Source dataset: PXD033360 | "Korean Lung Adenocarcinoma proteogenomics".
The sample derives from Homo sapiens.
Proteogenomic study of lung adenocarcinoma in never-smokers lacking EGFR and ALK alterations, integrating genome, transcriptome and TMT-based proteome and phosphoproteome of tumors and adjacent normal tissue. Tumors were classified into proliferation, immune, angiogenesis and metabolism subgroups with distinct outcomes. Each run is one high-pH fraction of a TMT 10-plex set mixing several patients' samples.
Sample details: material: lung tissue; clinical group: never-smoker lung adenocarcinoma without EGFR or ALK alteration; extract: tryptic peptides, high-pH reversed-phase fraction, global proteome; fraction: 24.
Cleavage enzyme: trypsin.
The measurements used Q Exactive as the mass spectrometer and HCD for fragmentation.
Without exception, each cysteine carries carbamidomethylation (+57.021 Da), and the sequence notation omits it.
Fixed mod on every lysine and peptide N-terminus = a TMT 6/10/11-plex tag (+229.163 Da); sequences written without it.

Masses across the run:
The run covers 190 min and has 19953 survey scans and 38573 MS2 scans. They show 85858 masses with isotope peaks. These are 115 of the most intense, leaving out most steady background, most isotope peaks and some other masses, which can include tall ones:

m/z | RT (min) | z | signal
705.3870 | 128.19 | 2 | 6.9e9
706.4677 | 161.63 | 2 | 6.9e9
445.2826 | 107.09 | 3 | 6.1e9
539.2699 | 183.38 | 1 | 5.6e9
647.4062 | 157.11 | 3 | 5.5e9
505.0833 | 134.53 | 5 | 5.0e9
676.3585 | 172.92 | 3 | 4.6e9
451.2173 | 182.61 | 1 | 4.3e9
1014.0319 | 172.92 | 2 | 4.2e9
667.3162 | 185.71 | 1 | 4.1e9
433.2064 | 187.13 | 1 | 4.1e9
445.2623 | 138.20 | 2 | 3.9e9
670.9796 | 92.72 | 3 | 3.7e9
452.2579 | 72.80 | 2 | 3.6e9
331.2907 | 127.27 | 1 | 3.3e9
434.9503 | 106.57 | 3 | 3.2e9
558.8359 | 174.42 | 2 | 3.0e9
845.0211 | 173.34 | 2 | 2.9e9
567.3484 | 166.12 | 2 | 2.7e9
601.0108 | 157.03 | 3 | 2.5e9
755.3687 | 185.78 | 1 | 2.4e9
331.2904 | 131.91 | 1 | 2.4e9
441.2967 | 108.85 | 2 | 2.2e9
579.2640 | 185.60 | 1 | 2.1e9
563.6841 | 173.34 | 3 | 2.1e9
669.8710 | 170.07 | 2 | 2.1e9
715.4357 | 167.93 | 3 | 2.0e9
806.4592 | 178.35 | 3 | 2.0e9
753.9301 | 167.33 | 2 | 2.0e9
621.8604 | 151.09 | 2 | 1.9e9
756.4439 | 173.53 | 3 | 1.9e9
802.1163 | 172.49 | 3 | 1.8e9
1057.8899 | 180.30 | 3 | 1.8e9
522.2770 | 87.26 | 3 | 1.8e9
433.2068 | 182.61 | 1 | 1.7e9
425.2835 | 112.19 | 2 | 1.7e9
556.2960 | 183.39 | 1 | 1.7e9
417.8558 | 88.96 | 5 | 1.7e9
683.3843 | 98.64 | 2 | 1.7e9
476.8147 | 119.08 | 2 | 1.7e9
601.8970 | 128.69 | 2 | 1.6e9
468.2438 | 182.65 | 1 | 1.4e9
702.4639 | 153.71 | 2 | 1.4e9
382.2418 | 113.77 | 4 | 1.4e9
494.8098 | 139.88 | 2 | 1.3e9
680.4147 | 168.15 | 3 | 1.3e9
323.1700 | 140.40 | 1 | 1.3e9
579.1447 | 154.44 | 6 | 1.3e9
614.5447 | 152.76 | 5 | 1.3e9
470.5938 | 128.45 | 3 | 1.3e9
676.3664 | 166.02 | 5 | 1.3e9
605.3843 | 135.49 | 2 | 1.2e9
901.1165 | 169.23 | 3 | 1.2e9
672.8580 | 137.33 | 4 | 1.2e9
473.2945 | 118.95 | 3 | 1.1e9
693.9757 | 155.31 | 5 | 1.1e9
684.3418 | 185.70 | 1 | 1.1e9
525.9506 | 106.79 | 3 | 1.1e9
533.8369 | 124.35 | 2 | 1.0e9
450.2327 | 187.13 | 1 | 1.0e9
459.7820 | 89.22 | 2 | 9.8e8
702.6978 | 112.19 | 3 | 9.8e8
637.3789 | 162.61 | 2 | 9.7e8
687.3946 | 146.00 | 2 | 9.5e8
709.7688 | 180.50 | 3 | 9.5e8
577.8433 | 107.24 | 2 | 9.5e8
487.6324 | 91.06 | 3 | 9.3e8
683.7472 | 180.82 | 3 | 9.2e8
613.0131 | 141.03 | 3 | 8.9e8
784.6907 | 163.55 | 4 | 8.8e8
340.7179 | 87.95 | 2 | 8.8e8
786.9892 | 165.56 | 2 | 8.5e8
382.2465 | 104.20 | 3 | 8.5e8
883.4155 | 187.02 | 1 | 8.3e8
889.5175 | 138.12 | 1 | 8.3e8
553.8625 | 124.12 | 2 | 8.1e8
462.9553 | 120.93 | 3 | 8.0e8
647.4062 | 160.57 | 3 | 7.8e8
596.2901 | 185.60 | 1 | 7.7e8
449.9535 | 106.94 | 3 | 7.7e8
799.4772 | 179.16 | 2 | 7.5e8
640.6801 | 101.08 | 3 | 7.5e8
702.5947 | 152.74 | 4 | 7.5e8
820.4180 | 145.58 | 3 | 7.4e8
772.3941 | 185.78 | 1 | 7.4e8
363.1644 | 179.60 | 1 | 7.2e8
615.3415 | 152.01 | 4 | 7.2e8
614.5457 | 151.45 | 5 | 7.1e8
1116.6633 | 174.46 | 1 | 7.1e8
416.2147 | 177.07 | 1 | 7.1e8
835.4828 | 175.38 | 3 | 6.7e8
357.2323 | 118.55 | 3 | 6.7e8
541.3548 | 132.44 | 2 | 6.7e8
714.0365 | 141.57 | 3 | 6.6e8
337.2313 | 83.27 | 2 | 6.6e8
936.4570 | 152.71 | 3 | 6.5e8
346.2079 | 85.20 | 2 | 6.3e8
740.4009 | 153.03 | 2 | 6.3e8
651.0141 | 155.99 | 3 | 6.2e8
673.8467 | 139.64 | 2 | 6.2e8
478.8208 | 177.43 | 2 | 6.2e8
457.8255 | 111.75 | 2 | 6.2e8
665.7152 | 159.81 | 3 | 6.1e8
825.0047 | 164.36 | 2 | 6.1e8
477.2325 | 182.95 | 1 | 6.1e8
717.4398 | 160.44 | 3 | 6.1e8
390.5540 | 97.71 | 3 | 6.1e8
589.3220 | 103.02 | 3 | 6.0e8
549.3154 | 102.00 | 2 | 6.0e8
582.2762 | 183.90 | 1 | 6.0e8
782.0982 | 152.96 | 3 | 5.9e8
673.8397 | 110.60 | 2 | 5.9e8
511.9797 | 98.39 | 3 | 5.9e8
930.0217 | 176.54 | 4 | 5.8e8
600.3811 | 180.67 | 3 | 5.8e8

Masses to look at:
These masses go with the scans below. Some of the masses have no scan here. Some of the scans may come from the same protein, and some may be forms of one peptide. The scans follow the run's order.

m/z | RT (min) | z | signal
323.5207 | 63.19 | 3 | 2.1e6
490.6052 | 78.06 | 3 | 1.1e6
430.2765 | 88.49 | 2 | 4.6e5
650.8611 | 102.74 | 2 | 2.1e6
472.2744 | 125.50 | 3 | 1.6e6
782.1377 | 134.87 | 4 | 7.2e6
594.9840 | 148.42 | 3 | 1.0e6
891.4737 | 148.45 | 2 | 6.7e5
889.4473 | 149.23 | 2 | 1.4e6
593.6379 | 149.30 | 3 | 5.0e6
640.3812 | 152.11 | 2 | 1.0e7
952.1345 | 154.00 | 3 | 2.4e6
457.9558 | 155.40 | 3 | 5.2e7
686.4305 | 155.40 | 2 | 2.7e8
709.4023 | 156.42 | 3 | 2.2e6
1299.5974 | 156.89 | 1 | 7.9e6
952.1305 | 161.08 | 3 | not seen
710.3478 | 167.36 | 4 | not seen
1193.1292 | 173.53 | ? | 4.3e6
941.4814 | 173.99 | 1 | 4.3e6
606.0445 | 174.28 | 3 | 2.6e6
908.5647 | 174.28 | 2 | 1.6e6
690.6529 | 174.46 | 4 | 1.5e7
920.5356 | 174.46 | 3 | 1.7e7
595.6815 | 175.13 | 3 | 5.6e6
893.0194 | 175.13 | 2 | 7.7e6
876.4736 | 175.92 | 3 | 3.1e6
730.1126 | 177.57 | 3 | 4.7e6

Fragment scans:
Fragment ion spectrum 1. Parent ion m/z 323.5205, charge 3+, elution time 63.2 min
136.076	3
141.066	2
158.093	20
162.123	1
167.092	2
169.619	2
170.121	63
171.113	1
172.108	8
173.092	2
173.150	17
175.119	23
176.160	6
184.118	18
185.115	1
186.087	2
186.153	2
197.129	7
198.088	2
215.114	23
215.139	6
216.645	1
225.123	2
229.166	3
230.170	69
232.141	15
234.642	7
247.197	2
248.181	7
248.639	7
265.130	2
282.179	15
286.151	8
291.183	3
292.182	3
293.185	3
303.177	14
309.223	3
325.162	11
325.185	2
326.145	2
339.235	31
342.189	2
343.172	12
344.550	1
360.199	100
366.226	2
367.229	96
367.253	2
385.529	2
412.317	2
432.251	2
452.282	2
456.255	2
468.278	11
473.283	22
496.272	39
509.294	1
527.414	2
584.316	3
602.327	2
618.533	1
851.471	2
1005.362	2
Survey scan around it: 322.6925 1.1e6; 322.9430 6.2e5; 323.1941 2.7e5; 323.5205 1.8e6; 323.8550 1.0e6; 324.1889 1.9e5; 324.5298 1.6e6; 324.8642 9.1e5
Ranking: {"HELGAGR": "very high"}
Protein: Thymidine phosphorylase (TYMP, P19971)
Explained peaks: 158.093 is y1-NH3, 171.113 is internal-LG, 175.119 is y1, 184.118 is b1++, 186.087 is internal-GAG, 215.114 is y2-NH3, 230.170 is tag ion, 232.141 is y2, 248.639 is b2++, 286.151 is y3-NH3, 303.177 is y3, 339.235 is a1, 342.189 is y4-H2O, 343.172 is y4-NH3, 360.199 is y4, 367.229 is b1, 456.255 is y5-NH3, 468.278 is a2, 473.283 is y5, 496.272 is b2, 584.316 is y6-H2O, 602.327 is y6

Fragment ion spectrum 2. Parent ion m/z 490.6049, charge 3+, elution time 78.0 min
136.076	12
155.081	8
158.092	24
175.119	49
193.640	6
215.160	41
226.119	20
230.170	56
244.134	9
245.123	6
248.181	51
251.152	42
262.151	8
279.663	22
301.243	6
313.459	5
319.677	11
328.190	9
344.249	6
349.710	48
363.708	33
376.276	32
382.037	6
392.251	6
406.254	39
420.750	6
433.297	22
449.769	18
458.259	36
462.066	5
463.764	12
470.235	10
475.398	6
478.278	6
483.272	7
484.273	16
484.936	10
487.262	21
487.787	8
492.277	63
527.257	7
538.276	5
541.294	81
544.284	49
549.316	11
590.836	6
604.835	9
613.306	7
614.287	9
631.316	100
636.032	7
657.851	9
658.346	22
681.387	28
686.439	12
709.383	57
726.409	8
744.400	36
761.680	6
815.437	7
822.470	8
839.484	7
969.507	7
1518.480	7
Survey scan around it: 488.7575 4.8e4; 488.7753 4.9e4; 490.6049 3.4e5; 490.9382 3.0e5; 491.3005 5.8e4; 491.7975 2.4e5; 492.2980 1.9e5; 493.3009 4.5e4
Ranking: {"RDGPALSGPQSR": "very high"}
Protein: Thymidine phosphorylase (TYMP, P19971)
Explained peaks: 155.081 is internal-GP, 158.092 is y1-NH3, 175.119 is y1, 193.640 is b1++, 226.119 is internal-PQ, 230.170 is tag ion, 244.134 is y4++, 245.123 is y2-NH3, 251.152 is b2++, 262.151 is y2, 279.663 is b3++, 319.677 is b4-NH3++, 328.190 is b4++, 363.708 is b5++, 463.764 is b7++, 470.235 is y4-NH3, 483.272 is b8-H2O++, 484.273 is b2-NH3, 487.262 is y4, 492.277 is b8++, 527.257 is y5-NH3, 541.294 is b3-NH3, 544.284 is y5, 604.835 is b10++, 613.306 is y6-H2O, 614.287 is y6-NH3, 631.316 is y6, 709.383 is b5-NH3, 726.409 is b5, 744.400 is y7, 815.437 is y8, 822.470 is b6-NH3, 969.507 is y10

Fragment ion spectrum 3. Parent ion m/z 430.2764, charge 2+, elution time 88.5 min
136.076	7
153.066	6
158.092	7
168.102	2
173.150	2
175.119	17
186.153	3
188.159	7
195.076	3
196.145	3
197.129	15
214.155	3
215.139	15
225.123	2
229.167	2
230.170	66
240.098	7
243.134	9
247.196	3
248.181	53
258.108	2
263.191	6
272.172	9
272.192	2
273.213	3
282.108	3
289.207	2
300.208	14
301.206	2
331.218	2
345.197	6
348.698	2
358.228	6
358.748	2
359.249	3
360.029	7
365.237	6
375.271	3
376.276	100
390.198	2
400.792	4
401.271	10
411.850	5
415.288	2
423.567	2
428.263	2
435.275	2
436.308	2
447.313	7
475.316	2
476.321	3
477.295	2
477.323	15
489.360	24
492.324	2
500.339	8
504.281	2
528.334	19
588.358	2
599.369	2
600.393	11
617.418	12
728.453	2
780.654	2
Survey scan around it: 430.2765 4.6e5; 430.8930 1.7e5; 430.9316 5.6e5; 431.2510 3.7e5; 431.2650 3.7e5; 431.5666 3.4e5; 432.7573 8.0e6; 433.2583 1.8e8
Ranking: no reliable match

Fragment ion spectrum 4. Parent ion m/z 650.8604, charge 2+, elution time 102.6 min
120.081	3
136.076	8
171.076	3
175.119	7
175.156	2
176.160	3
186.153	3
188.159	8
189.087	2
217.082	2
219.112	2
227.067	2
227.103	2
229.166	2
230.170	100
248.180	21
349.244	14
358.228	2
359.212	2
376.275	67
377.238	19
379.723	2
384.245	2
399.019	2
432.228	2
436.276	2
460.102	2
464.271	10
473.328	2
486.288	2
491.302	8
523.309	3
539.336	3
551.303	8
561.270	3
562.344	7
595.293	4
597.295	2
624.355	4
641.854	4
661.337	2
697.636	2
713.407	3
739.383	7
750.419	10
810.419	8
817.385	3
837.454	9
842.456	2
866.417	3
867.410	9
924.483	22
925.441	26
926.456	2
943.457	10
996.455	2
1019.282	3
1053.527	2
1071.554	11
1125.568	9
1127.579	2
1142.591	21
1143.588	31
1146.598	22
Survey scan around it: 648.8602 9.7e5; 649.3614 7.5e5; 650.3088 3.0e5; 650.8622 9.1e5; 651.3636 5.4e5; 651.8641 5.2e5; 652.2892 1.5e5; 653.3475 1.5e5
Ranking: {"FSSTSADK": "very high"}
Protein: Apoptotic protease-activating factor 1 (APAF1, O14727)
Explained peaks: 120.081 is F immonium, 230.170 is tag ion, 349.244 is a1, 376.275 is y1, 377.238 is b1, 436.276 is a2, 464.271 is b2, 491.302 is y2, 523.309 is a3, 551.303 is b3, 562.344 is y3, 641.854 is p-H2O++, 739.383 is b5, 750.419 is y5, 810.419 is b6, 837.454 is y6, 924.483 is y7, 925.441 is b7

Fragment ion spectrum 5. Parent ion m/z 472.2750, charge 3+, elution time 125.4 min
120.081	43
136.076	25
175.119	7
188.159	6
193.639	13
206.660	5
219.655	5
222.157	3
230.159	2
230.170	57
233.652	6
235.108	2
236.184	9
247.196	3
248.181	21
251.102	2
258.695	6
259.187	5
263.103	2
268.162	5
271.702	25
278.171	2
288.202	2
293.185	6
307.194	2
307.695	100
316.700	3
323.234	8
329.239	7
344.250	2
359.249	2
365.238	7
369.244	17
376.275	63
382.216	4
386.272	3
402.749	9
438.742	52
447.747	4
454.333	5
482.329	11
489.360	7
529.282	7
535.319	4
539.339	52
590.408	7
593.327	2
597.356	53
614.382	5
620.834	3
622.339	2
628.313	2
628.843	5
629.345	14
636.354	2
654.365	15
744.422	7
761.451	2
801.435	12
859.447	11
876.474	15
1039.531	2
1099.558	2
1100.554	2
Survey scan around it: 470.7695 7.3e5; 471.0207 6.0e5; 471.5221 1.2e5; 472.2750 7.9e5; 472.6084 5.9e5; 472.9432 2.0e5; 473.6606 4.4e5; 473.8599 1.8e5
Ranking: {"RLDFDYK": "very high"}
Protein: Endophilin-A2 (SH3GL1, Q99961) (or a close relative)
Explained peaks: 120.081 is F immonium, 136.076 is Y immonium, 193.639 is b1++, 230.170 is tag ion, 235.108 is internal-DF-CO, 263.103 is internal-DF, 307.695 is b3++, 359.249 is y1-NH3, 376.275 is y1, 386.272 is b1, 438.742 is b5++, 482.329 is b2-NH3, 539.339 is y2, 597.356 is b3-NH3, 614.382 is b3, 636.354 is y3-H2O, 654.365 is y3, 744.422 is b4-NH3, 761.451 is b4, 801.435 is y4, 859.447 is b5-NH3, 876.474 is b5

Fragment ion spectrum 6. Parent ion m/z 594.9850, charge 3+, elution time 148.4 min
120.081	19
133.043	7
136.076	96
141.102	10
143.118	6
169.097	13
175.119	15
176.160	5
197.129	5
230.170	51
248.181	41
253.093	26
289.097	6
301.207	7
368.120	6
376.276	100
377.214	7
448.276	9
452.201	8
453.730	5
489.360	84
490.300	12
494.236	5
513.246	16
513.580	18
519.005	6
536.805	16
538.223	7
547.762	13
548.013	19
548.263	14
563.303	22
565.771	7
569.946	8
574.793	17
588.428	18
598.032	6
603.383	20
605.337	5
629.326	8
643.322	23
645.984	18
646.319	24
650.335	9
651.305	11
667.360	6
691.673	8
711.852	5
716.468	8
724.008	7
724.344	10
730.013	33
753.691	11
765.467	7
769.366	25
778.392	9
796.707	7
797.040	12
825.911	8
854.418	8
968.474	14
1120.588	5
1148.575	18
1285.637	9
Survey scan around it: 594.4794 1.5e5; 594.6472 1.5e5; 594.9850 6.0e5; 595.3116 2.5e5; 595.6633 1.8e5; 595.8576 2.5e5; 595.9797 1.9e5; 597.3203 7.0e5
Ranking: {"AFDSQCQILLTTR at M+1": "high"}
Protein: Apoptotic protease-activating factor 1 (APAF1, O14727)
Explained peaks: 120.081 is F immonium, 133.043 is C(cam) immonium, 175.119 is y1, 230.170 is tag ion, 301.207 is b1, 377.214 is y3, 448.276 is b2, 490.300 is y4, 563.303 is b3, 603.383 is y5, 650.335 is b4, 716.468 is y6, 778.392 is b5

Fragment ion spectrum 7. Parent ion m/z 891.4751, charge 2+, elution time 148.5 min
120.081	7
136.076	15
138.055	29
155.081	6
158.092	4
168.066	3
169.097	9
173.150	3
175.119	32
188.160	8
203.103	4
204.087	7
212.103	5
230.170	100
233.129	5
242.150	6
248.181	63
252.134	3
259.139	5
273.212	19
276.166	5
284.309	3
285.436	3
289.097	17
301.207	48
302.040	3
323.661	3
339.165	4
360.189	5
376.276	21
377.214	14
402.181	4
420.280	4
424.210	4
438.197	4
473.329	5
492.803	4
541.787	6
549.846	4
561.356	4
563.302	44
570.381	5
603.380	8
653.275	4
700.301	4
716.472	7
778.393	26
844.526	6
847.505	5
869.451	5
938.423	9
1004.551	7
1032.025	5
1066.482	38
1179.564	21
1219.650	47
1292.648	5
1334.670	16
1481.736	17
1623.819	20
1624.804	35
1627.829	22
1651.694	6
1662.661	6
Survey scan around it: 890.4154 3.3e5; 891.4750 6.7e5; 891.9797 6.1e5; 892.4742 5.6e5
Ranking: {"AFDSQCQILLTTR": "very high"}
Protein: Apoptotic protease-activating factor 1 (APAF1, O14727)
Explained peaks: 120.081 is F immonium, 158.092 is y1-NH3, 175.119 is y1, 203.103 is internal-TT, 230.170 is tag ion, 242.150 is internal-QI, 259.139 is y2-NH3, 273.212 is a1, 276.166 is y2, 289.097 is internal-QC, 301.207 is b1, 360.189 is y3-NH3, 377.214 is y3, 402.181 is internal-CQI, 420.280 is a2, 563.302 is b3, 603.380 is y5, 716.472 is y6, 778.393 is b5, 844.526 is y7, 938.423 is b6, 1004.551 is y8, 1066.482 is b7, 1179.564 is b8, 1219.650 is y10, 1292.648 is b9, 1334.670 is y11, 1481.736 is y12

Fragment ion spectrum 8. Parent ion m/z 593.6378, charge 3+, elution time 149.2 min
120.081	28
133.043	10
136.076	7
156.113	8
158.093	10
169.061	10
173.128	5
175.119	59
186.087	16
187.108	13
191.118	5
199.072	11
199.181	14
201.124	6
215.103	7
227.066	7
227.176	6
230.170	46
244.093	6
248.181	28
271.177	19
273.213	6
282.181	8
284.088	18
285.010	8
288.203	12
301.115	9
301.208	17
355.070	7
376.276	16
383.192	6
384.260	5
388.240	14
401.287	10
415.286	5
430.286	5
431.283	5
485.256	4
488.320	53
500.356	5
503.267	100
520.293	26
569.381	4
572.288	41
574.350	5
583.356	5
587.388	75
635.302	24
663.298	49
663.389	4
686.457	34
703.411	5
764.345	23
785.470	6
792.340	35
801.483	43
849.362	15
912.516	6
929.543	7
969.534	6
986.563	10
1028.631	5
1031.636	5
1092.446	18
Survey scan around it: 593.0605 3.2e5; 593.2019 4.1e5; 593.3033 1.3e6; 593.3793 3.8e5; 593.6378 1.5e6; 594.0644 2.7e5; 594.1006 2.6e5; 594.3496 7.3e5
Ranking: {"ASDCEGQDVVSLLR at M+1": "very high"}
Protein: Hexokinase-3 (HK3, P52790)
Explained peaks: 133.043 is C(cam) immonium, 158.093 is y1-NH3, 173.128 is internal-SL-CO, 175.119 is y1, 186.087 is internal-GQ, 187.108 is internal-VS, 199.181 is internal-LL-CO, 201.124 is internal-SL, 215.103 is internal-DV, 227.176 is internal-LL, 230.170 is tag ion, 244.093 is internal-QD, 271.177 is y2-NH3, 273.213 is a1, 288.203 is y2, 301.115 is internal-GQD, 301.208 is b1, 384.260 is y3-NH3, 388.240 is b2, 401.287 is y3, 485.256 is b3-H2O, 488.320 is y4, 503.267 is b3, 569.381 is y5-H2O, 587.388 is y5, 635.302 is a4, 663.298 is b4, 686.457 is y6, 764.345 is a5, 792.340 is b5, 801.483 is y7, 849.362 is b6, 912.516 is y8-NH3, 929.543 is y8, 969.534 is y9-NH3, 986.563 is y9, 1092.446 is b8

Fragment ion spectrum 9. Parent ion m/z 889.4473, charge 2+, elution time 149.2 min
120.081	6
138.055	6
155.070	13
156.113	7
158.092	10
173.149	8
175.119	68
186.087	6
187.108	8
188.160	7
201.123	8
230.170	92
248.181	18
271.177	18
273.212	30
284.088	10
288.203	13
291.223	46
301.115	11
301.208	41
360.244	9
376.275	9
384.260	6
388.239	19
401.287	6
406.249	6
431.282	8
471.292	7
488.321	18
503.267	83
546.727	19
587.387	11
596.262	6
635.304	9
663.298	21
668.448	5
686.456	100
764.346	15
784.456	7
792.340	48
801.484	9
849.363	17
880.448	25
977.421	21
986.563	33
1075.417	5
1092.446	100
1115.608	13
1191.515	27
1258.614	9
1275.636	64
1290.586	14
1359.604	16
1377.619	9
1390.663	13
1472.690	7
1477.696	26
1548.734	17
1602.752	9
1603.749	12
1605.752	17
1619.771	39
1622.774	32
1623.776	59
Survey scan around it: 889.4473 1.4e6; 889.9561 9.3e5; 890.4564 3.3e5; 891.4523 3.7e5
Ranking: {"ASDCEGQDVVSLLR": "very high"}
Protein: Hexokinase-3 (HK3, P52790)
Explained peaks: 158.092 is y1-NH3, 175.119 is y1, 186.087 is internal-GQ, 187.108 is internal-VS, 201.123 is internal-SL, 230.170 is tag ion, 271.177 is y2-NH3, 273.212 is a1, 288.203 is y2, 301.115 is internal-GQD, 301.208 is b1, 360.244 is a2, 384.260 is y3-NH3, 388.239 is b2, 401.287 is y3, 471.292 is y4-NH3, 488.321 is y4, 503.267 is b3, 587.387 is y5, 635.304 is a4, 663.298 is b4, 668.448 is y6-H2O, 686.456 is y6, 764.346 is a5, 784.456 is y7-NH3, 792.340 is b5, 801.484 is y7, 849.363 is b6, 880.448 is p-H2O++, 977.421 is b7, 986.563 is y9, 1075.417 is b8-NH3, 1092.446 is b8, 1115.608 is y10, 1191.515 is b9, 1258.614 is y11-NH3, 1275.636 is y11, 1290.586 is b10, 1359.604 is b11-H2O, 1377.619 is b11, 1390.663 is y12, 1472.690 is b12-H2O, 1477.696 is y13

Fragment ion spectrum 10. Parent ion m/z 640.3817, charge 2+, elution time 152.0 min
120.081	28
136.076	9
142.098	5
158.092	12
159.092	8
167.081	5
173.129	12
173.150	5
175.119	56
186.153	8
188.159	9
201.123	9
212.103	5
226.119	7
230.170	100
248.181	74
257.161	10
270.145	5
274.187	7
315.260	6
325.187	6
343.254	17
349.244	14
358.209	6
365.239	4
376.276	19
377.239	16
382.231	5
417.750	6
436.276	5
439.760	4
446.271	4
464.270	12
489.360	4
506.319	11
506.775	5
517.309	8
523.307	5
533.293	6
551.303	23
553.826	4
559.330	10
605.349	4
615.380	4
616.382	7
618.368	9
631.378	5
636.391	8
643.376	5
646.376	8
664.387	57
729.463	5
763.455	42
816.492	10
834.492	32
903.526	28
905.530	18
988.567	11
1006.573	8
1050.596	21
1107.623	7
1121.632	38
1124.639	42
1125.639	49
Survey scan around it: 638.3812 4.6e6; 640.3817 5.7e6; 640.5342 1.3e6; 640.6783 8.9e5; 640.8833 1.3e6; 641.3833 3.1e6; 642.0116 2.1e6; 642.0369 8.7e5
Ranking: {"FSSLVAATVR": "very high"}
Protein: Hexokinase-3 (HK3, P52790)
Explained peaks: 120.081 is F immonium, 158.092 is y1-NH3, 173.129 is internal-SL-CO, 175.119 is y1, 201.123 is internal-SL, 230.170 is tag ion, 257.161 is y2-NH3, 274.187 is y2, 349.244 is a1, 358.209 is y3-NH3, 365.239 is y7++, 377.239 is b1, 436.276 is a2, 446.271 is y4, 464.270 is b2, 517.309 is y5, 523.307 is a3, 533.293 is b3-H2O, 551.303 is b3, 616.382 is y6, 631.378 is p-H2O++, 636.391 is a4, 646.376 is b4-H2O, 664.387 is b4, 729.463 is y7, 763.455 is b5, 816.492 is y8, 834.492 is b6, 903.526 is y9, 905.530 is b7, 988.567 is b8-H2O, 1006.573 is b8

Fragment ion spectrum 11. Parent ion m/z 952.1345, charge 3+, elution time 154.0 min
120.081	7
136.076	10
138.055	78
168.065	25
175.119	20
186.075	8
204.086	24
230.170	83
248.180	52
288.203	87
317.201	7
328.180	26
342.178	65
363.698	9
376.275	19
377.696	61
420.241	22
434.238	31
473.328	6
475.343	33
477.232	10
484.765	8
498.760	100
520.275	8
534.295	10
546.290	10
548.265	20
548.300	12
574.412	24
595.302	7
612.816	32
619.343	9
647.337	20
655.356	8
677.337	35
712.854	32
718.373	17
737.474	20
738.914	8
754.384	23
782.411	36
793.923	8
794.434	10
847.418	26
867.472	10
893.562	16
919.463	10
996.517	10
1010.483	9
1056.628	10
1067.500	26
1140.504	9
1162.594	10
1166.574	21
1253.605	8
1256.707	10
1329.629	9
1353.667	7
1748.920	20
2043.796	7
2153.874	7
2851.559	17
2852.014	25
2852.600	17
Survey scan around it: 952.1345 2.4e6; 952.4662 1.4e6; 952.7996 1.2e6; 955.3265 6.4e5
Ranking: {"CVGHALEVEEALLCM(ox)DGAGPPDLR": "high"}
Protein: Thymidine phosphorylase (TYMP, P19971)
Explained peaks: 175.119 is y1, 230.170 is tag ion, 288.203 is y2, 342.178 is b4++, 377.696 is b5++, 434.238 is b6++, 498.760 is b7++, 546.290 is b3, 612.816 is b9++, 677.337 is b10++, 712.854 is b11++, 754.384 is b5, 782.411 is y8, 867.472 is b6, 996.517 is b7, 1140.504 is y11-CH4SO, 1353.667 is b10

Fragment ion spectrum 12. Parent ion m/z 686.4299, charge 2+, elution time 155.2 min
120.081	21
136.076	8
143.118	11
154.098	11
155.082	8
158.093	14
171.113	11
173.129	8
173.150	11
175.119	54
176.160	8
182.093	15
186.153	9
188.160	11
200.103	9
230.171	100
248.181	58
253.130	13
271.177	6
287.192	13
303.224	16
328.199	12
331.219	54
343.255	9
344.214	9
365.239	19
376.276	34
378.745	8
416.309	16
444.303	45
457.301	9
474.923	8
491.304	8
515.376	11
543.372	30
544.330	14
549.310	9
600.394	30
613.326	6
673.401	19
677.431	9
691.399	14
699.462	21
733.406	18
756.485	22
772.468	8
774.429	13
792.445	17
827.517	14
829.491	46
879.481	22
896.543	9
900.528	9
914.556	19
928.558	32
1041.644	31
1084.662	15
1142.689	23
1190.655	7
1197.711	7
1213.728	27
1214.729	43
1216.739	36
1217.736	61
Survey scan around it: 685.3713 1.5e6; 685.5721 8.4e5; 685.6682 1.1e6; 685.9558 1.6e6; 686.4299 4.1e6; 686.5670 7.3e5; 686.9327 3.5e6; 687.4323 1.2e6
Ranking: {"TLVGVGASLGLR": "very high"}
Protein: Thymidine phosphorylase (TYMP, P19971)
Explained peaks: 143.118 is internal-LG-CO, 158.093 is y1-NH3, 171.113 is internal-LG, 175.119 is y1, 230.171 is tag ion, 271.177 is y2-NH3, 303.224 is a1, 328.199 is y3-NH3, 331.219 is b1, 416.309 is a2, 444.303 is b2, 515.376 is a3, 543.372 is b3, 600.394 is b4, 673.401 is y7, 677.431 is p-H2O++, 699.462 is b5, 756.485 is b6, 772.468 is y8, 827.517 is b7, 829.491 is y9, 896.543 is b8-H2O, 914.556 is b8, 928.558 is y10, 1041.644 is y11, 1084.662 is b10

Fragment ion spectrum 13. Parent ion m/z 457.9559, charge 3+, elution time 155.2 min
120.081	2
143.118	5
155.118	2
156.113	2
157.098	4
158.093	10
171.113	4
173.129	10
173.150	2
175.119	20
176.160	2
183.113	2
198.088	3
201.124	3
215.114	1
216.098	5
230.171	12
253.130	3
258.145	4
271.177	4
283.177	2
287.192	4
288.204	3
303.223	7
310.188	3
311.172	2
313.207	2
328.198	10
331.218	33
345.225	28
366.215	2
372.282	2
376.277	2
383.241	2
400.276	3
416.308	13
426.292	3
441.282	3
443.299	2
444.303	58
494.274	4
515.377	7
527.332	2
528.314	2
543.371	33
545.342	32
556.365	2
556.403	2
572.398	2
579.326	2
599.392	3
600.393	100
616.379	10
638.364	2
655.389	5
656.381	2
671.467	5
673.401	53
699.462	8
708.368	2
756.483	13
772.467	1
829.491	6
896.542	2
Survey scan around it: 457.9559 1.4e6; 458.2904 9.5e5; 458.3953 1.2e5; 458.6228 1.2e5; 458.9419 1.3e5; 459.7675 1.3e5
The same neutral mass as scan 12, in a different charge state and at about the same time. Recurring here: that scan's b3, b4, b5, b6, y1, y7, y8 and y9.
Ranking: {"TLVGVGASLGLR": "very high"}
Protein: Thymidine phosphorylase (TYMP, P19971)
Explained peaks: 143.118 is internal-LG-CO, 157.098 is internal-VG, 158.093 is y1-NH3, 171.113 is internal-LG, 173.129 is internal-SL-CO, 175.119 is y1, 183.113 is internal-SL-H2O, 198.088 is internal-GAS-H2O, 201.124 is internal-SL, 216.098 is internal-GAS, 230.171 is tag ion, 258.145 is internal-SLG, 271.177 is y2-NH3, 288.204 is y2, 303.223 is a1, 310.188 is y10+++, 328.198 is y3-NH3, 331.218 is b1, 345.225 is y3, 416.308 is a2, 426.292 is b2-H2O, 441.282 is y4-NH3, 444.303 is b2, 515.377 is a3, 527.332 is y5-H2O, 528.314 is y5-NH3, 543.371 is b3, 545.342 is y5, 572.398 is a4, 600.393 is b4, 616.379 is y6, 655.389 is y7-H2O, 671.467 is a5, 673.401 is y7, 699.462 is b5, 756.483 is b6, 772.467 is y8, 829.491 is y9, 896.542 is b8-H2O

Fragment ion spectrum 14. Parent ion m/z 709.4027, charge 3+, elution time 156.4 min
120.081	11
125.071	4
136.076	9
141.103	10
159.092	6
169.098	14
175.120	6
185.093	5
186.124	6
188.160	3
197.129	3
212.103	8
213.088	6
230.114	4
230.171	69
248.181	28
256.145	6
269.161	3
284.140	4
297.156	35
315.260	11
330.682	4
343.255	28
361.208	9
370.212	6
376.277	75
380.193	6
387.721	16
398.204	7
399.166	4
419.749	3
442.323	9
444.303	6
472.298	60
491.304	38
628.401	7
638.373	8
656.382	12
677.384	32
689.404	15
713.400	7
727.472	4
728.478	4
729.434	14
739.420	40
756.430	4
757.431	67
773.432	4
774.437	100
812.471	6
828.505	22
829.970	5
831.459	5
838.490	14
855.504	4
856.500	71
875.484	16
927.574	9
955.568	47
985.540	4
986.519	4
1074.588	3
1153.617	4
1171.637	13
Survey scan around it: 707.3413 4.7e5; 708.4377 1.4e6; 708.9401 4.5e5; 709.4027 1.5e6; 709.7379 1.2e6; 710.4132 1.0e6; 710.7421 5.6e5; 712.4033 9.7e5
Ranking: {"IEPSTVVPAQTPWDK": "very high"}
Protein: Presequence protease, mitochondrial (PITRM1, Q5JRX3)
Explained peaks: 141.103 is internal-PA-CO, 159.092 is W immonium, 169.098 is internal-PA, 185.093 is internal-PS, 197.129 is internal-VP, 212.103 is internal-QT-H2O, 230.114 is internal-QT, 230.171 is tag ion, 256.145 is internal-PW-CO, 284.140 is internal-PW, 297.156 is internal-PAQ, 315.260 is a1, 330.682 is y3-NH3++, 343.255 is b1, 376.277 is y1, 387.721 is y4++, 398.204 is internal-PAQT, 399.166 is internal-PWD, 444.303 is a2, 472.298 is b2, 491.304 is y2, 638.373 is b4-H2O, 656.382 is b4, 677.384 is y3, 729.434 is a5, 739.420 is b5-H2O, 756.430 is y4-H2O, 757.431 is b5, 774.437 is y4, 828.505 is a6, 838.490 is b6-H2O, 856.500 is b6, 875.484 is y5, 927.574 is a7, 955.568 is b7, 985.540 is y6-H2O, 986.519 is y6-NH3, 1074.588 is y7, 1153.617 is y8-H2O, 1171.637 is y8

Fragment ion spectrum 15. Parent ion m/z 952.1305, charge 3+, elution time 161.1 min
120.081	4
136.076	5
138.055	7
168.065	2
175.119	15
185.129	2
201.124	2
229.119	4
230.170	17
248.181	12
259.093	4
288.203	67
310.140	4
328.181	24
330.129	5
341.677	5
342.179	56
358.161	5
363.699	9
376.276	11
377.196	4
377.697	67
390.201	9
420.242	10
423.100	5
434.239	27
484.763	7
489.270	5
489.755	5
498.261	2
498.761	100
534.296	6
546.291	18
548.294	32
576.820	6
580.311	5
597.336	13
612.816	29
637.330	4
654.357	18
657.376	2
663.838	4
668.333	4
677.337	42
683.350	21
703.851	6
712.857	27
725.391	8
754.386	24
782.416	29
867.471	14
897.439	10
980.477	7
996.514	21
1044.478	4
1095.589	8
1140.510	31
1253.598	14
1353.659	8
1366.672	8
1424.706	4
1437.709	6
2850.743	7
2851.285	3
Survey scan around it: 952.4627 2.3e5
Same precursor as scan 11, but 7 min later. The peaks in common include scan 11's b7++, b9++, b10, b10++, b11++, y1, y2 and y8.
Ranking: {"CVGHALEVEEALLCM(ox)DGAGPPDLR": "very high"}
Protein: Thymidine phosphorylase (TYMP, P19971)
Explained peaks: 175.119 is y1, 185.129 is internal-AL, 201.124 is internal-EV-CO, 229.119 is internal-EV, 230.170 is tag ion, 259.093 is internal-EE, 288.203 is y2, 310.140 is internal-PPD, 330.129 is internal-EEA, 342.179 is b4++, 358.161 is internal-EVE, 377.697 is b5++, 390.201 is b1, 423.100 is internal-CM(ox)D, 434.239 is b6++, 489.270 is b2, 489.755 is b7-H2O++, 498.761 is b7++, 546.291 is b3, 548.294 is b8++, 580.311 is y5-NH3, 597.336 is y5, 612.816 is b9++, 637.330 is y6-NH3, 654.357 is y6, 668.333 is b10-H2O++, 677.337 is b10++, 683.350 is b4, 703.851 is b11-H2O++, 712.857 is b11++, 725.391 is y7, 754.386 is b5, 782.416 is y8, 867.471 is b6, 897.439 is y9, 980.477 is y10-CH4SO, 996.514 is b7, 1044.478 is y10, 1095.589 is b8, 1140.510 is y11-CH4SO, 1253.598 is y12-CH4SO, 1353.659 is b10, 1366.672 is y13-CH4SO, 1424.706 is b11, 1437.709 is y14-CH4SO

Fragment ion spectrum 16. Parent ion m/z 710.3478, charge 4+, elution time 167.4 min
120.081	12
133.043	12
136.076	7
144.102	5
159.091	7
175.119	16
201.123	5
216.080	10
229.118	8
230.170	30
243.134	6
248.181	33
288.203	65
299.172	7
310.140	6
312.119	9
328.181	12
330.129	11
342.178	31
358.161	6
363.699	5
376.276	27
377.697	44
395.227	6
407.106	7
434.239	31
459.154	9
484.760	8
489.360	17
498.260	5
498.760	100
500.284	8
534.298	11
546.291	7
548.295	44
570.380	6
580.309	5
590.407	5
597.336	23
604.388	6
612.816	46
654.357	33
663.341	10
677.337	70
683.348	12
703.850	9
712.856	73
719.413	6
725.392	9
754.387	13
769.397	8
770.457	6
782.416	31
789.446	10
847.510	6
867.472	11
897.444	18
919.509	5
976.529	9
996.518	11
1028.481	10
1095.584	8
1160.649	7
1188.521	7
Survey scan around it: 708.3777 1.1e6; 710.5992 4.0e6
Relative to scan 15, this peptide measures about 16.01 Da lighter. The peaks in common include that scan's b11++, y1, y2, y5, y6, y7, y8 and y9. Shifted by that mass: that scan's y10 to 1028.481.
Ranking: {"CVGHALEVEEALLCMDGAGPPDLR": "very high"}
Protein: Thymidine phosphorylase (TYMP, P19971)
Explained peaks: 133.043 is C(cam) immonium, 175.119 is y1, 201.123 is internal-EV-CO, 229.118 is internal-EV, 230.170 is tag ion, 243.134 is internal-LE, 288.203 is y2, 299.172 is y5++, 310.140 is internal-PPD, 312.119 is internal-EEA-H2O, 330.129 is internal-EEA, 342.178 is b4++, 358.161 is internal-EVE, 377.697 is b5++, 407.106 is internal-CMD, 434.239 is b6++, 498.760 is b7++, 500.284 is y4, 546.291 is b3, 548.295 is b8++, 580.309 is y5-NH3, 597.336 is y5, 612.816 is b9++, 654.357 is y6, 677.337 is b10++, 683.348 is b4, 703.850 is b11-H2O++, 712.856 is b11++, 725.392 is y7, 754.387 is b5, 769.397 is b12++, 782.416 is y8, 867.472 is b6, 897.444 is y9, 996.518 is b7, 1028.481 is y10, 1095.584 is b8, 1188.521 is y11

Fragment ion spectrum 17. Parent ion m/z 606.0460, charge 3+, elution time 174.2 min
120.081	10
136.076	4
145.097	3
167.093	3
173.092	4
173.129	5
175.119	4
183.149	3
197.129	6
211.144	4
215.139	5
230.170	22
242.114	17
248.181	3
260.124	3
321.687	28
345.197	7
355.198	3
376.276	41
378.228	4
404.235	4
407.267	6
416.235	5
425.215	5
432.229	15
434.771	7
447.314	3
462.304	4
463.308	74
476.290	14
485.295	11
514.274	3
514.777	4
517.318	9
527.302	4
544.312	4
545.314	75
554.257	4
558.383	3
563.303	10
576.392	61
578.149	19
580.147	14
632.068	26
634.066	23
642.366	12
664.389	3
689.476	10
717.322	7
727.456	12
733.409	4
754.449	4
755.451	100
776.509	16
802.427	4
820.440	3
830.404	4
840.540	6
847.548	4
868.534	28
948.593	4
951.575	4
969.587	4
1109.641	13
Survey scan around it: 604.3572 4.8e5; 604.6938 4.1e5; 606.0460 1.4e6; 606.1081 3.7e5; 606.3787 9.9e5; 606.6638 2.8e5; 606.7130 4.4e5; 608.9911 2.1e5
Ranking: {"DSLPLITASILSK": "very high"}
Protein: Thymidine phosphorylase (TYMP, P19971)
Explained peaks: 145.097 is internal-TA-CO, 173.092 is internal-TA, 183.149 is internal-LP-CO, 197.129 is internal-IT-H2O, 211.144 is internal-LP, 215.139 is internal-IT, 230.170 is tag ion, 242.114 is internal-TAS-H2O, 260.124 is internal-TAS, 345.197 is b1, 376.276 is y1, 404.235 is a2, 432.229 is b2, 462.304 is y11+++, 463.308 is y2, 517.318 is a3, 527.302 is b3-H2O, 545.314 is b3, 558.383 is y3-H2O, 576.392 is y3, 642.366 is b4, 689.476 is y4, 727.456 is a5, 755.451 is b5, 776.509 is y5, 840.540 is a6, 847.548 is y6, 868.534 is b6, 948.593 is y7, 951.575 is b7-H2O, 969.587 is b7, 1109.641 is b9-H2O

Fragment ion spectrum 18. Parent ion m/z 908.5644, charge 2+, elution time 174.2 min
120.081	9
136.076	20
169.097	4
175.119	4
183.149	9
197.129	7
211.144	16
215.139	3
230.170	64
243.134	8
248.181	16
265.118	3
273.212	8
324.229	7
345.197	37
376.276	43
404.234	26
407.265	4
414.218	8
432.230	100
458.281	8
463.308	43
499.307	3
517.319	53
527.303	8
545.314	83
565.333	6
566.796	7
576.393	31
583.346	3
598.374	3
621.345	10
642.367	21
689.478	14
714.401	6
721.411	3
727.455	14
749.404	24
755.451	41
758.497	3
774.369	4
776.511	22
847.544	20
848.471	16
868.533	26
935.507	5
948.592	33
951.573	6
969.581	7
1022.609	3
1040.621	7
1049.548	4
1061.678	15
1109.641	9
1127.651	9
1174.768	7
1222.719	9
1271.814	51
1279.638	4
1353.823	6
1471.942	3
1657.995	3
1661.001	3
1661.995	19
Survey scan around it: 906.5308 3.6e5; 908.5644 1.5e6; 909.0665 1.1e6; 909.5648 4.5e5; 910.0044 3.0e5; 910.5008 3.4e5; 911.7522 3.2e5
The same neutral mass as scan 17, in a different charge state and at about the same time. The peaks in common include scan 17's b7, y1, y2, y3, y4, y5, y6 and y7.
Ranking: {"DSLPLITASILSK": "very high"}
Protein: Thymidine phosphorylase (TYMP, P19971)
Explained peaks: 183.149 is internal-LP-CO, 197.129 is internal-IT-H2O, 211.144 is internal-LP, 215.139 is internal-IT, 230.170 is tag ion, 324.229 is internal-LPL, 345.197 is b1, 376.276 is y1, 404.234 is a2, 414.218 is b2-H2O, 432.230 is b2, 463.308 is y2, 517.319 is a3, 527.303 is b3-H2O, 545.314 is b3, 576.393 is y3, 583.346 is internal-PLITAS, 642.367 is b4, 689.478 is y4, 727.455 is a5, 755.451 is b5, 758.497 is y5-H2O, 776.511 is y5, 847.544 is y6, 868.533 is b6, 948.592 is y7, 951.573 is b7-H2O, 969.581 is b7, 1022.609 is b8-H2O, 1040.621 is b8, 1061.678 is y8, 1109.641 is b9-H2O, 1127.651 is b9, 1174.768 is y9, 1222.719 is b10-H2O, 1271.814 is y10, 1353.823 is b11, 1471.942 is y12

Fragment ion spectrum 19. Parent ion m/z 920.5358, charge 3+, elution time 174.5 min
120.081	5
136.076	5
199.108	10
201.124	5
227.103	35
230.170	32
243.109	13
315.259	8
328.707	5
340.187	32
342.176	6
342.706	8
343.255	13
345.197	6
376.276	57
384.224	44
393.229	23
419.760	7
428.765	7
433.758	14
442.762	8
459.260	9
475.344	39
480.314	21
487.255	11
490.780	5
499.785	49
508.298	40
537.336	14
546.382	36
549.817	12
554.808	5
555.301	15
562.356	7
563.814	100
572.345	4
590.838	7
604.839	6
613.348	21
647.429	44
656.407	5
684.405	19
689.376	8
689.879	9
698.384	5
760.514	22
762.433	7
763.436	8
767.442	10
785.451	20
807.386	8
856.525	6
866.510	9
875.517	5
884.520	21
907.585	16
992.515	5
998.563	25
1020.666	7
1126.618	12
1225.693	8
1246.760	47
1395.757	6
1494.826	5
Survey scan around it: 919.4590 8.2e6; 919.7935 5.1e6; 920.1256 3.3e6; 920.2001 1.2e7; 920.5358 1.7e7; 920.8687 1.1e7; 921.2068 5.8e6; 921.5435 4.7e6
Ranking: {"IHGFTVNQVTSVPELFLTAVK at M+1": "very high"}
Protein: Presequence protease, mitochondrial (PITRM1, Q5JRX3)
Explained peaks: 120.081 is F immonium, 199.108 is internal-PE-CO, 201.124 is internal-TV, 227.103 is internal-PE, 230.170 is tag ion, 243.109 is internal-NQ, 315.259 is a1, 340.187 is internal-PEL, 342.176 is internal-VNQ, 342.706 is b4++, 343.255 is b1, 376.276 is y1, 384.224 is b5-H2O++, 393.229 is b5++, 433.758 is b6-H2O++, 442.762 is b6++, 475.344 is y2, 480.314 is b2, 487.255 is internal-PELF, 490.780 is b7-H2O++, 499.785 is b7++, 537.336 is b3, 546.382 is y3, 554.808 is b8-H2O++, 555.301 is b8-NH3++, 563.814 is b8++, 604.839 is b9-NH3++, 613.348 is b9++, 647.429 is y4, 656.407 is a4, 684.405 is b4, 698.384 is b11-H2O++, 760.514 is y5, 767.442 is b5-H2O, 785.451 is b5, 856.525 is a6, 866.510 is b6-H2O, 884.520 is b6, 907.585 is y6, 998.563 is b7, 1020.666 is y7, 1126.618 is b8, 1225.693 is b9, 1246.760 is y9, 1395.757 is b11-H2O, 1494.826 is b12-H2O

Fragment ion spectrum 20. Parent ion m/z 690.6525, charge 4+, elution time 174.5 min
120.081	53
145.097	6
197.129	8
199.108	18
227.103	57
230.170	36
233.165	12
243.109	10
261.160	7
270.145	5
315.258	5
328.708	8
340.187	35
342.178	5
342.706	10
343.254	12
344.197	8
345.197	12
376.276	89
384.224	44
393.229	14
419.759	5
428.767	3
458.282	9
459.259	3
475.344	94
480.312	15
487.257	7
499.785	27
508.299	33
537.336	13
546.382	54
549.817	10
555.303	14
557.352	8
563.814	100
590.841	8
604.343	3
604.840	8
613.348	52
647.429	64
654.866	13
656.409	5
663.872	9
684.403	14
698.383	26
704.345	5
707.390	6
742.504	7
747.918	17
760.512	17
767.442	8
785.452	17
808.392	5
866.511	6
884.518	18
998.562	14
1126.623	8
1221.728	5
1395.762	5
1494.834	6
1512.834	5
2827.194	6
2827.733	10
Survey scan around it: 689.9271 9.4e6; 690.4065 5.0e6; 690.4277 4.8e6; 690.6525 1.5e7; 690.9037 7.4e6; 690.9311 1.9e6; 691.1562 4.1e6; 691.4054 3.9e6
Ranking: {"IHGFTVNQVTSVPELFLTAVK at M+1": "very high"}
Protein: Presequence protease, mitochondrial (PITRM1, Q5JRX3)
Explained peaks: 120.081 is F immonium, 197.129 is internal-VP, 199.108 is internal-PE-CO, 227.103 is internal-PE, 230.170 is tag ion, 233.165 is internal-LF-CO, 243.109 is internal-NQ, 261.160 is internal-LF, 315.258 is a1, 340.187 is internal-PEL, 342.178 is internal-VNQ, 342.706 is b4++, 343.254 is b1, 376.276 is y1, 384.224 is b5-H2O++, 393.229 is b5++, 475.344 is y2, 480.312 is b2, 487.257 is internal-PELF, 499.785 is b7++, 537.336 is b3, 546.382 is y3, 555.303 is b8-NH3++, 563.814 is b8++, 604.343 is b9-H2O++, 604.840 is b9-NH3++, 613.348 is b9++, 647.429 is y4, 654.866 is b10-H2O++, 656.409 is a4, 663.872 is b10++, 684.403 is b4, 698.383 is b11-H2O++, 707.390 is b11++, 742.504 is y5-H2O, 747.918 is b12-H2O++, 760.512 is y5, 767.442 is b5-H2O, 785.452 is b5, 866.511 is b6-H2O, 884.518 is b6, 998.562 is b7, 1126.623 is b8, 1395.762 is b11-H2O, 1494.834 is b12-H2O, 1512.834 is b12

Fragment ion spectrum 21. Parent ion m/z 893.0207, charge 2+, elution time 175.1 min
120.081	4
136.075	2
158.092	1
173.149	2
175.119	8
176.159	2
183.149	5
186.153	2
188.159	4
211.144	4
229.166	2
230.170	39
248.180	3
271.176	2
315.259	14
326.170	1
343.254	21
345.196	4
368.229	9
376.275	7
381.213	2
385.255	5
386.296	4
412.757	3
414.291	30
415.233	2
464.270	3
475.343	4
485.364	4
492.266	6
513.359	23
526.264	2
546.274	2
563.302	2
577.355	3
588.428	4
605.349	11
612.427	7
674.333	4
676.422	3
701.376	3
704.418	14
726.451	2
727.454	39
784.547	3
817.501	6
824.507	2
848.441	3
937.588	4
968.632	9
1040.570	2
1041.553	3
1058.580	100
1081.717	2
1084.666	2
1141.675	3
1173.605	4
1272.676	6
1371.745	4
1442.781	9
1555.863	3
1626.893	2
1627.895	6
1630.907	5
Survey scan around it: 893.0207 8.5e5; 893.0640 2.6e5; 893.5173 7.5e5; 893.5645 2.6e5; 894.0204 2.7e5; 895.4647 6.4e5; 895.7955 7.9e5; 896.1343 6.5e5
Ranking: {"LAVVDPLFGMQPIR": "very high"}
Protein: Asparagine synthetase [glutamine-hydrolyzing] (ASNS, P08243)
Explained peaks: 120.081 is F immonium, 158.092 is y1-NH3, 175.119 is y1, 183.149 is internal-PL-CO, 211.144 is internal-PL, 230.170 is tag ion, 271.176 is y2-NH3, 315.259 is a1, 326.170 is internal-DPL, 343.254 is b1, 368.229 is y3-NH3, 385.255 is y3, 386.296 is a2, 414.291 is b2, 415.233 is internal-PLFG, 485.364 is a3, 513.359 is b3, 546.274 is internal-PLFGM, 612.427 is b4, 674.333 is internal-PLFGMQ, 701.376 is y6, 727.454 is b5, 824.507 is b6, 848.441 is y7, 937.588 is b7, 1041.553 is y9-NH3, 1058.580 is y9, 1084.666 is b8, 1141.675 is b9, 1173.605 is y10, 1272.676 is y11, 1371.745 is y12, 1442.781 is y13

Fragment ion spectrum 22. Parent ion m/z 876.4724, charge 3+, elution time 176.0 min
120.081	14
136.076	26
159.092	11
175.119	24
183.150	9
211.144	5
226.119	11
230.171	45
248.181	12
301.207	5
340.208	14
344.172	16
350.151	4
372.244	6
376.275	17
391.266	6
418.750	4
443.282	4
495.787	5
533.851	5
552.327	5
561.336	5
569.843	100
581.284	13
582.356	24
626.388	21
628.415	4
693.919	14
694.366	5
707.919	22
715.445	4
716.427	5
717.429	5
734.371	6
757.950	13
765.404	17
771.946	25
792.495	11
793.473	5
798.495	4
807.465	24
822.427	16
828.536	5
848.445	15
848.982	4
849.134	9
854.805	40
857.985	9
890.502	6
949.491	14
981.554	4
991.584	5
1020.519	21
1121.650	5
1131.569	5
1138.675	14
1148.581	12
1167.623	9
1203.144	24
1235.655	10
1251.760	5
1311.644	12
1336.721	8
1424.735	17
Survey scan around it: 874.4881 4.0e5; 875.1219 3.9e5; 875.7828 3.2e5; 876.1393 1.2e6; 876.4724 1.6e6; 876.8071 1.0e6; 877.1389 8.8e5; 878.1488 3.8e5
Ranking: {"AAARPLLTDLYQATM(ox)ALGYWR at M+1": "very high"}
Protein: Nicotinate phosphoribosyltransferase (NAPRT, Q6XQN6)
Explained peaks: 136.076 is Y immonium, 159.092 is W immonium, 175.119 is y1, 183.150 is internal-PL-CO, 211.144 is internal-PL, 230.171 is tag ion, 301.207 is b1, 340.208 is b5-NH3++, 344.172 is y2-NH3, 350.151 is internal-YW, 372.244 is b2, 443.282 is b3, 569.843 is b9++, 581.284 is y4, 582.356 is b4-NH3, 626.388 is b10++, 694.366 is y5, 707.919 is b11++, 765.404 is y6, 771.946 is b12++, 792.495 is b6-NH3, 807.465 is b13++, 848.445 is y7-CH4SO, 848.982 is b14-H2O++, 854.805 is p-CH4SO+++, 857.985 is b14++, 949.491 is y8-CH4SO, 1020.519 is y9-CH4SO, 1121.650 is b9-NH3, 1138.675 is b9, 1148.581 is y10-CH4SO, 1251.760 is b10, 1311.644 is y11-CH4SO, 1424.735 is y12-CH4SO

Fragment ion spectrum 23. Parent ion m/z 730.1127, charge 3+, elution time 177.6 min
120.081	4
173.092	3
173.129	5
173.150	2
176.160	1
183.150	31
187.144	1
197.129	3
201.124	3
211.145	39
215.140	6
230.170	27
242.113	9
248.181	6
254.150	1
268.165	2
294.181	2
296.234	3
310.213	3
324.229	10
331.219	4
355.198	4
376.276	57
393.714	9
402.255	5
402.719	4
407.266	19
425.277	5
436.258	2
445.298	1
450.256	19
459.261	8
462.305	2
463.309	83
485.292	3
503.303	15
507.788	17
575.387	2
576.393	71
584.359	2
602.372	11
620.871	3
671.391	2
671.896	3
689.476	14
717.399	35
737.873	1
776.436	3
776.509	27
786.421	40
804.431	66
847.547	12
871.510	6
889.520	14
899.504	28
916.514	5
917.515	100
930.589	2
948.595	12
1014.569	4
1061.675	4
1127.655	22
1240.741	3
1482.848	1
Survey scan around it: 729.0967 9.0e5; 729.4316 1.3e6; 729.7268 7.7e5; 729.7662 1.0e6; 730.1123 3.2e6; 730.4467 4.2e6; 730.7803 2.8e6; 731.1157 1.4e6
Relative to scan 17, this peptide measures about 372.20 Da heavier. The peaks in common include that scan's y1, y2, y3, y4, y5, y6 and y7. Moved by the same mass: scan 17's b1 to 717.399 (b5 here), b2 to 804.431 (b6 here), b3 to 917.515 (b7 here), b4 to 1014.569 (b8 here), b5 to 1127.655 (b9 here).
Ranking: {"TATVDSLPLITASILSK": "very high"}
Protein: Thymidine phosphorylase (TYMP, P19971)
Explained peaks: 173.092 is internal-AT, 173.129 is internal-TV-CO, 183.150 is internal-LP-CO, 187.144 is internal-IT-CO, 197.129 is internal-IT-H2O, 201.124 is internal-TV, 211.145 is internal-LP, 215.140 is internal-IT, 230.170 is tag ion, 324.229 is internal-LPL, 331.219 is b1, 376.276 is y1, 402.255 is b2, 425.277 is internal-PLIT, 445.298 is y2-H2O, 463.309 is y2, 485.292 is b3-H2O, 503.303 is b3, 576.393 is y3, 584.359 is b4-H2O, 602.372 is b4, 689.476 is y4, 717.399 is b5, 776.436 is a6, 776.509 is y5, 786.421 is b6-H2O, 804.431 is b6, 847.547 is y6, 889.520 is a7, 899.504 is b7-H2O, 917.515 is b7, 930.589 is y7-H2O, 948.595 is y7, 1014.569 is b8, 1061.675 is y8, 1127.655 is b9, 1240.741 is b10

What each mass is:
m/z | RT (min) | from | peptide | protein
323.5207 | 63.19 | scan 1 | HELGAGR | TYMP
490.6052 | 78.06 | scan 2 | RDGPALSGPQSR | TYMP
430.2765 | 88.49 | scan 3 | not assigned | -
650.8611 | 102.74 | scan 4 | FSSTSADK | APAF1
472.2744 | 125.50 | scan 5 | RLDFDYK | SH3GL1 (or a close relative)
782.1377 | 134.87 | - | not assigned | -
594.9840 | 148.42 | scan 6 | AFDSQCQILLTTR at M+1 | APAF1
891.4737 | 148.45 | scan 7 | AFDSQCQILLTTR | APAF1
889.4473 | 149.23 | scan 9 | ASDCEGQDVVSLLR | HK3
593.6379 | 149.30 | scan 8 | ASDCEGQDVVSLLR at M+1 | HK3
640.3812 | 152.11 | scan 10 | FSSLVAATVR | HK3
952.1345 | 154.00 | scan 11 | CVGHALEVEEALLCM(ox)DGAGPPDLR | TYMP
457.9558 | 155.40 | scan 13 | TLVGVGASLGLR | TYMP
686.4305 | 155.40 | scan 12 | TLVGVGASLGLR | TYMP
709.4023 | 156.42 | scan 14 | IEPSTVVPAQTPWDK | PITRM1
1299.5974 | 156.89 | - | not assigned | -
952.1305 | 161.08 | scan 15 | CVGHALEVEEALLCM(ox)DGAGPPDLR | TYMP
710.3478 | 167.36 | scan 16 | CVGHALEVEEALLCMDGAGPPDLR | TYMP
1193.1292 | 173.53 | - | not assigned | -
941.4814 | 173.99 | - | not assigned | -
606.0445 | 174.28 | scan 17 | DSLPLITASILSK | TYMP
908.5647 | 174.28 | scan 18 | DSLPLITASILSK | TYMP
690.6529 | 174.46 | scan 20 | IHGFTVNQVTSVPELFLTAVK at M+1 | PITRM1
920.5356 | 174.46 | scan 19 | IHGFTVNQVTSVPELFLTAVK at M+1 | PITRM1
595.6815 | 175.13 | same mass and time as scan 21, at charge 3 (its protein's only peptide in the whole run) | LAVVDPLFGMQPIR | ASNS (rests on one peptide)
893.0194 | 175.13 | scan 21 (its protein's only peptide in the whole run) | LAVVDPLFGMQPIR | ASNS (rests on one peptide)
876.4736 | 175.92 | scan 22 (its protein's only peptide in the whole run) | AAARPLLTDLYQATM(ox)ALGYWR at M+1 | NAPRT (rests on one peptide)
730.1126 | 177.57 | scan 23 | TATVDSLPLITASILSK | TYMP

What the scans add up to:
- Scans 1, 2, 11, 12, 13, 15, 16, 17, 18 and 23: 6 peptides of Thymidine phosphorylase (TYMP, P19971). These scans cover residues 205-221, 254-265, 280-303, 402-408 and 442-453 of its 482 residues.
- Scans 4, 6 and 7: 2 peptides of Apoptotic protease-activating factor 1 (APAF1, O14727). These scans cover residues 253-265 and 1100-1107 of its 1248 residues.
- Scans 8, 9 and 10: 2 peptides of Hexokinase-3 (HK3, P52790). These scans cover residues 631-644 and 877-886 of its 923 residues.
- Scans 14, 19 and 20: 2 peptides of Presequence protease, mitochondrial (PITRM1, Q5JRX3). These scans cover residues 46-66 and 291-305 of its 1037 residues.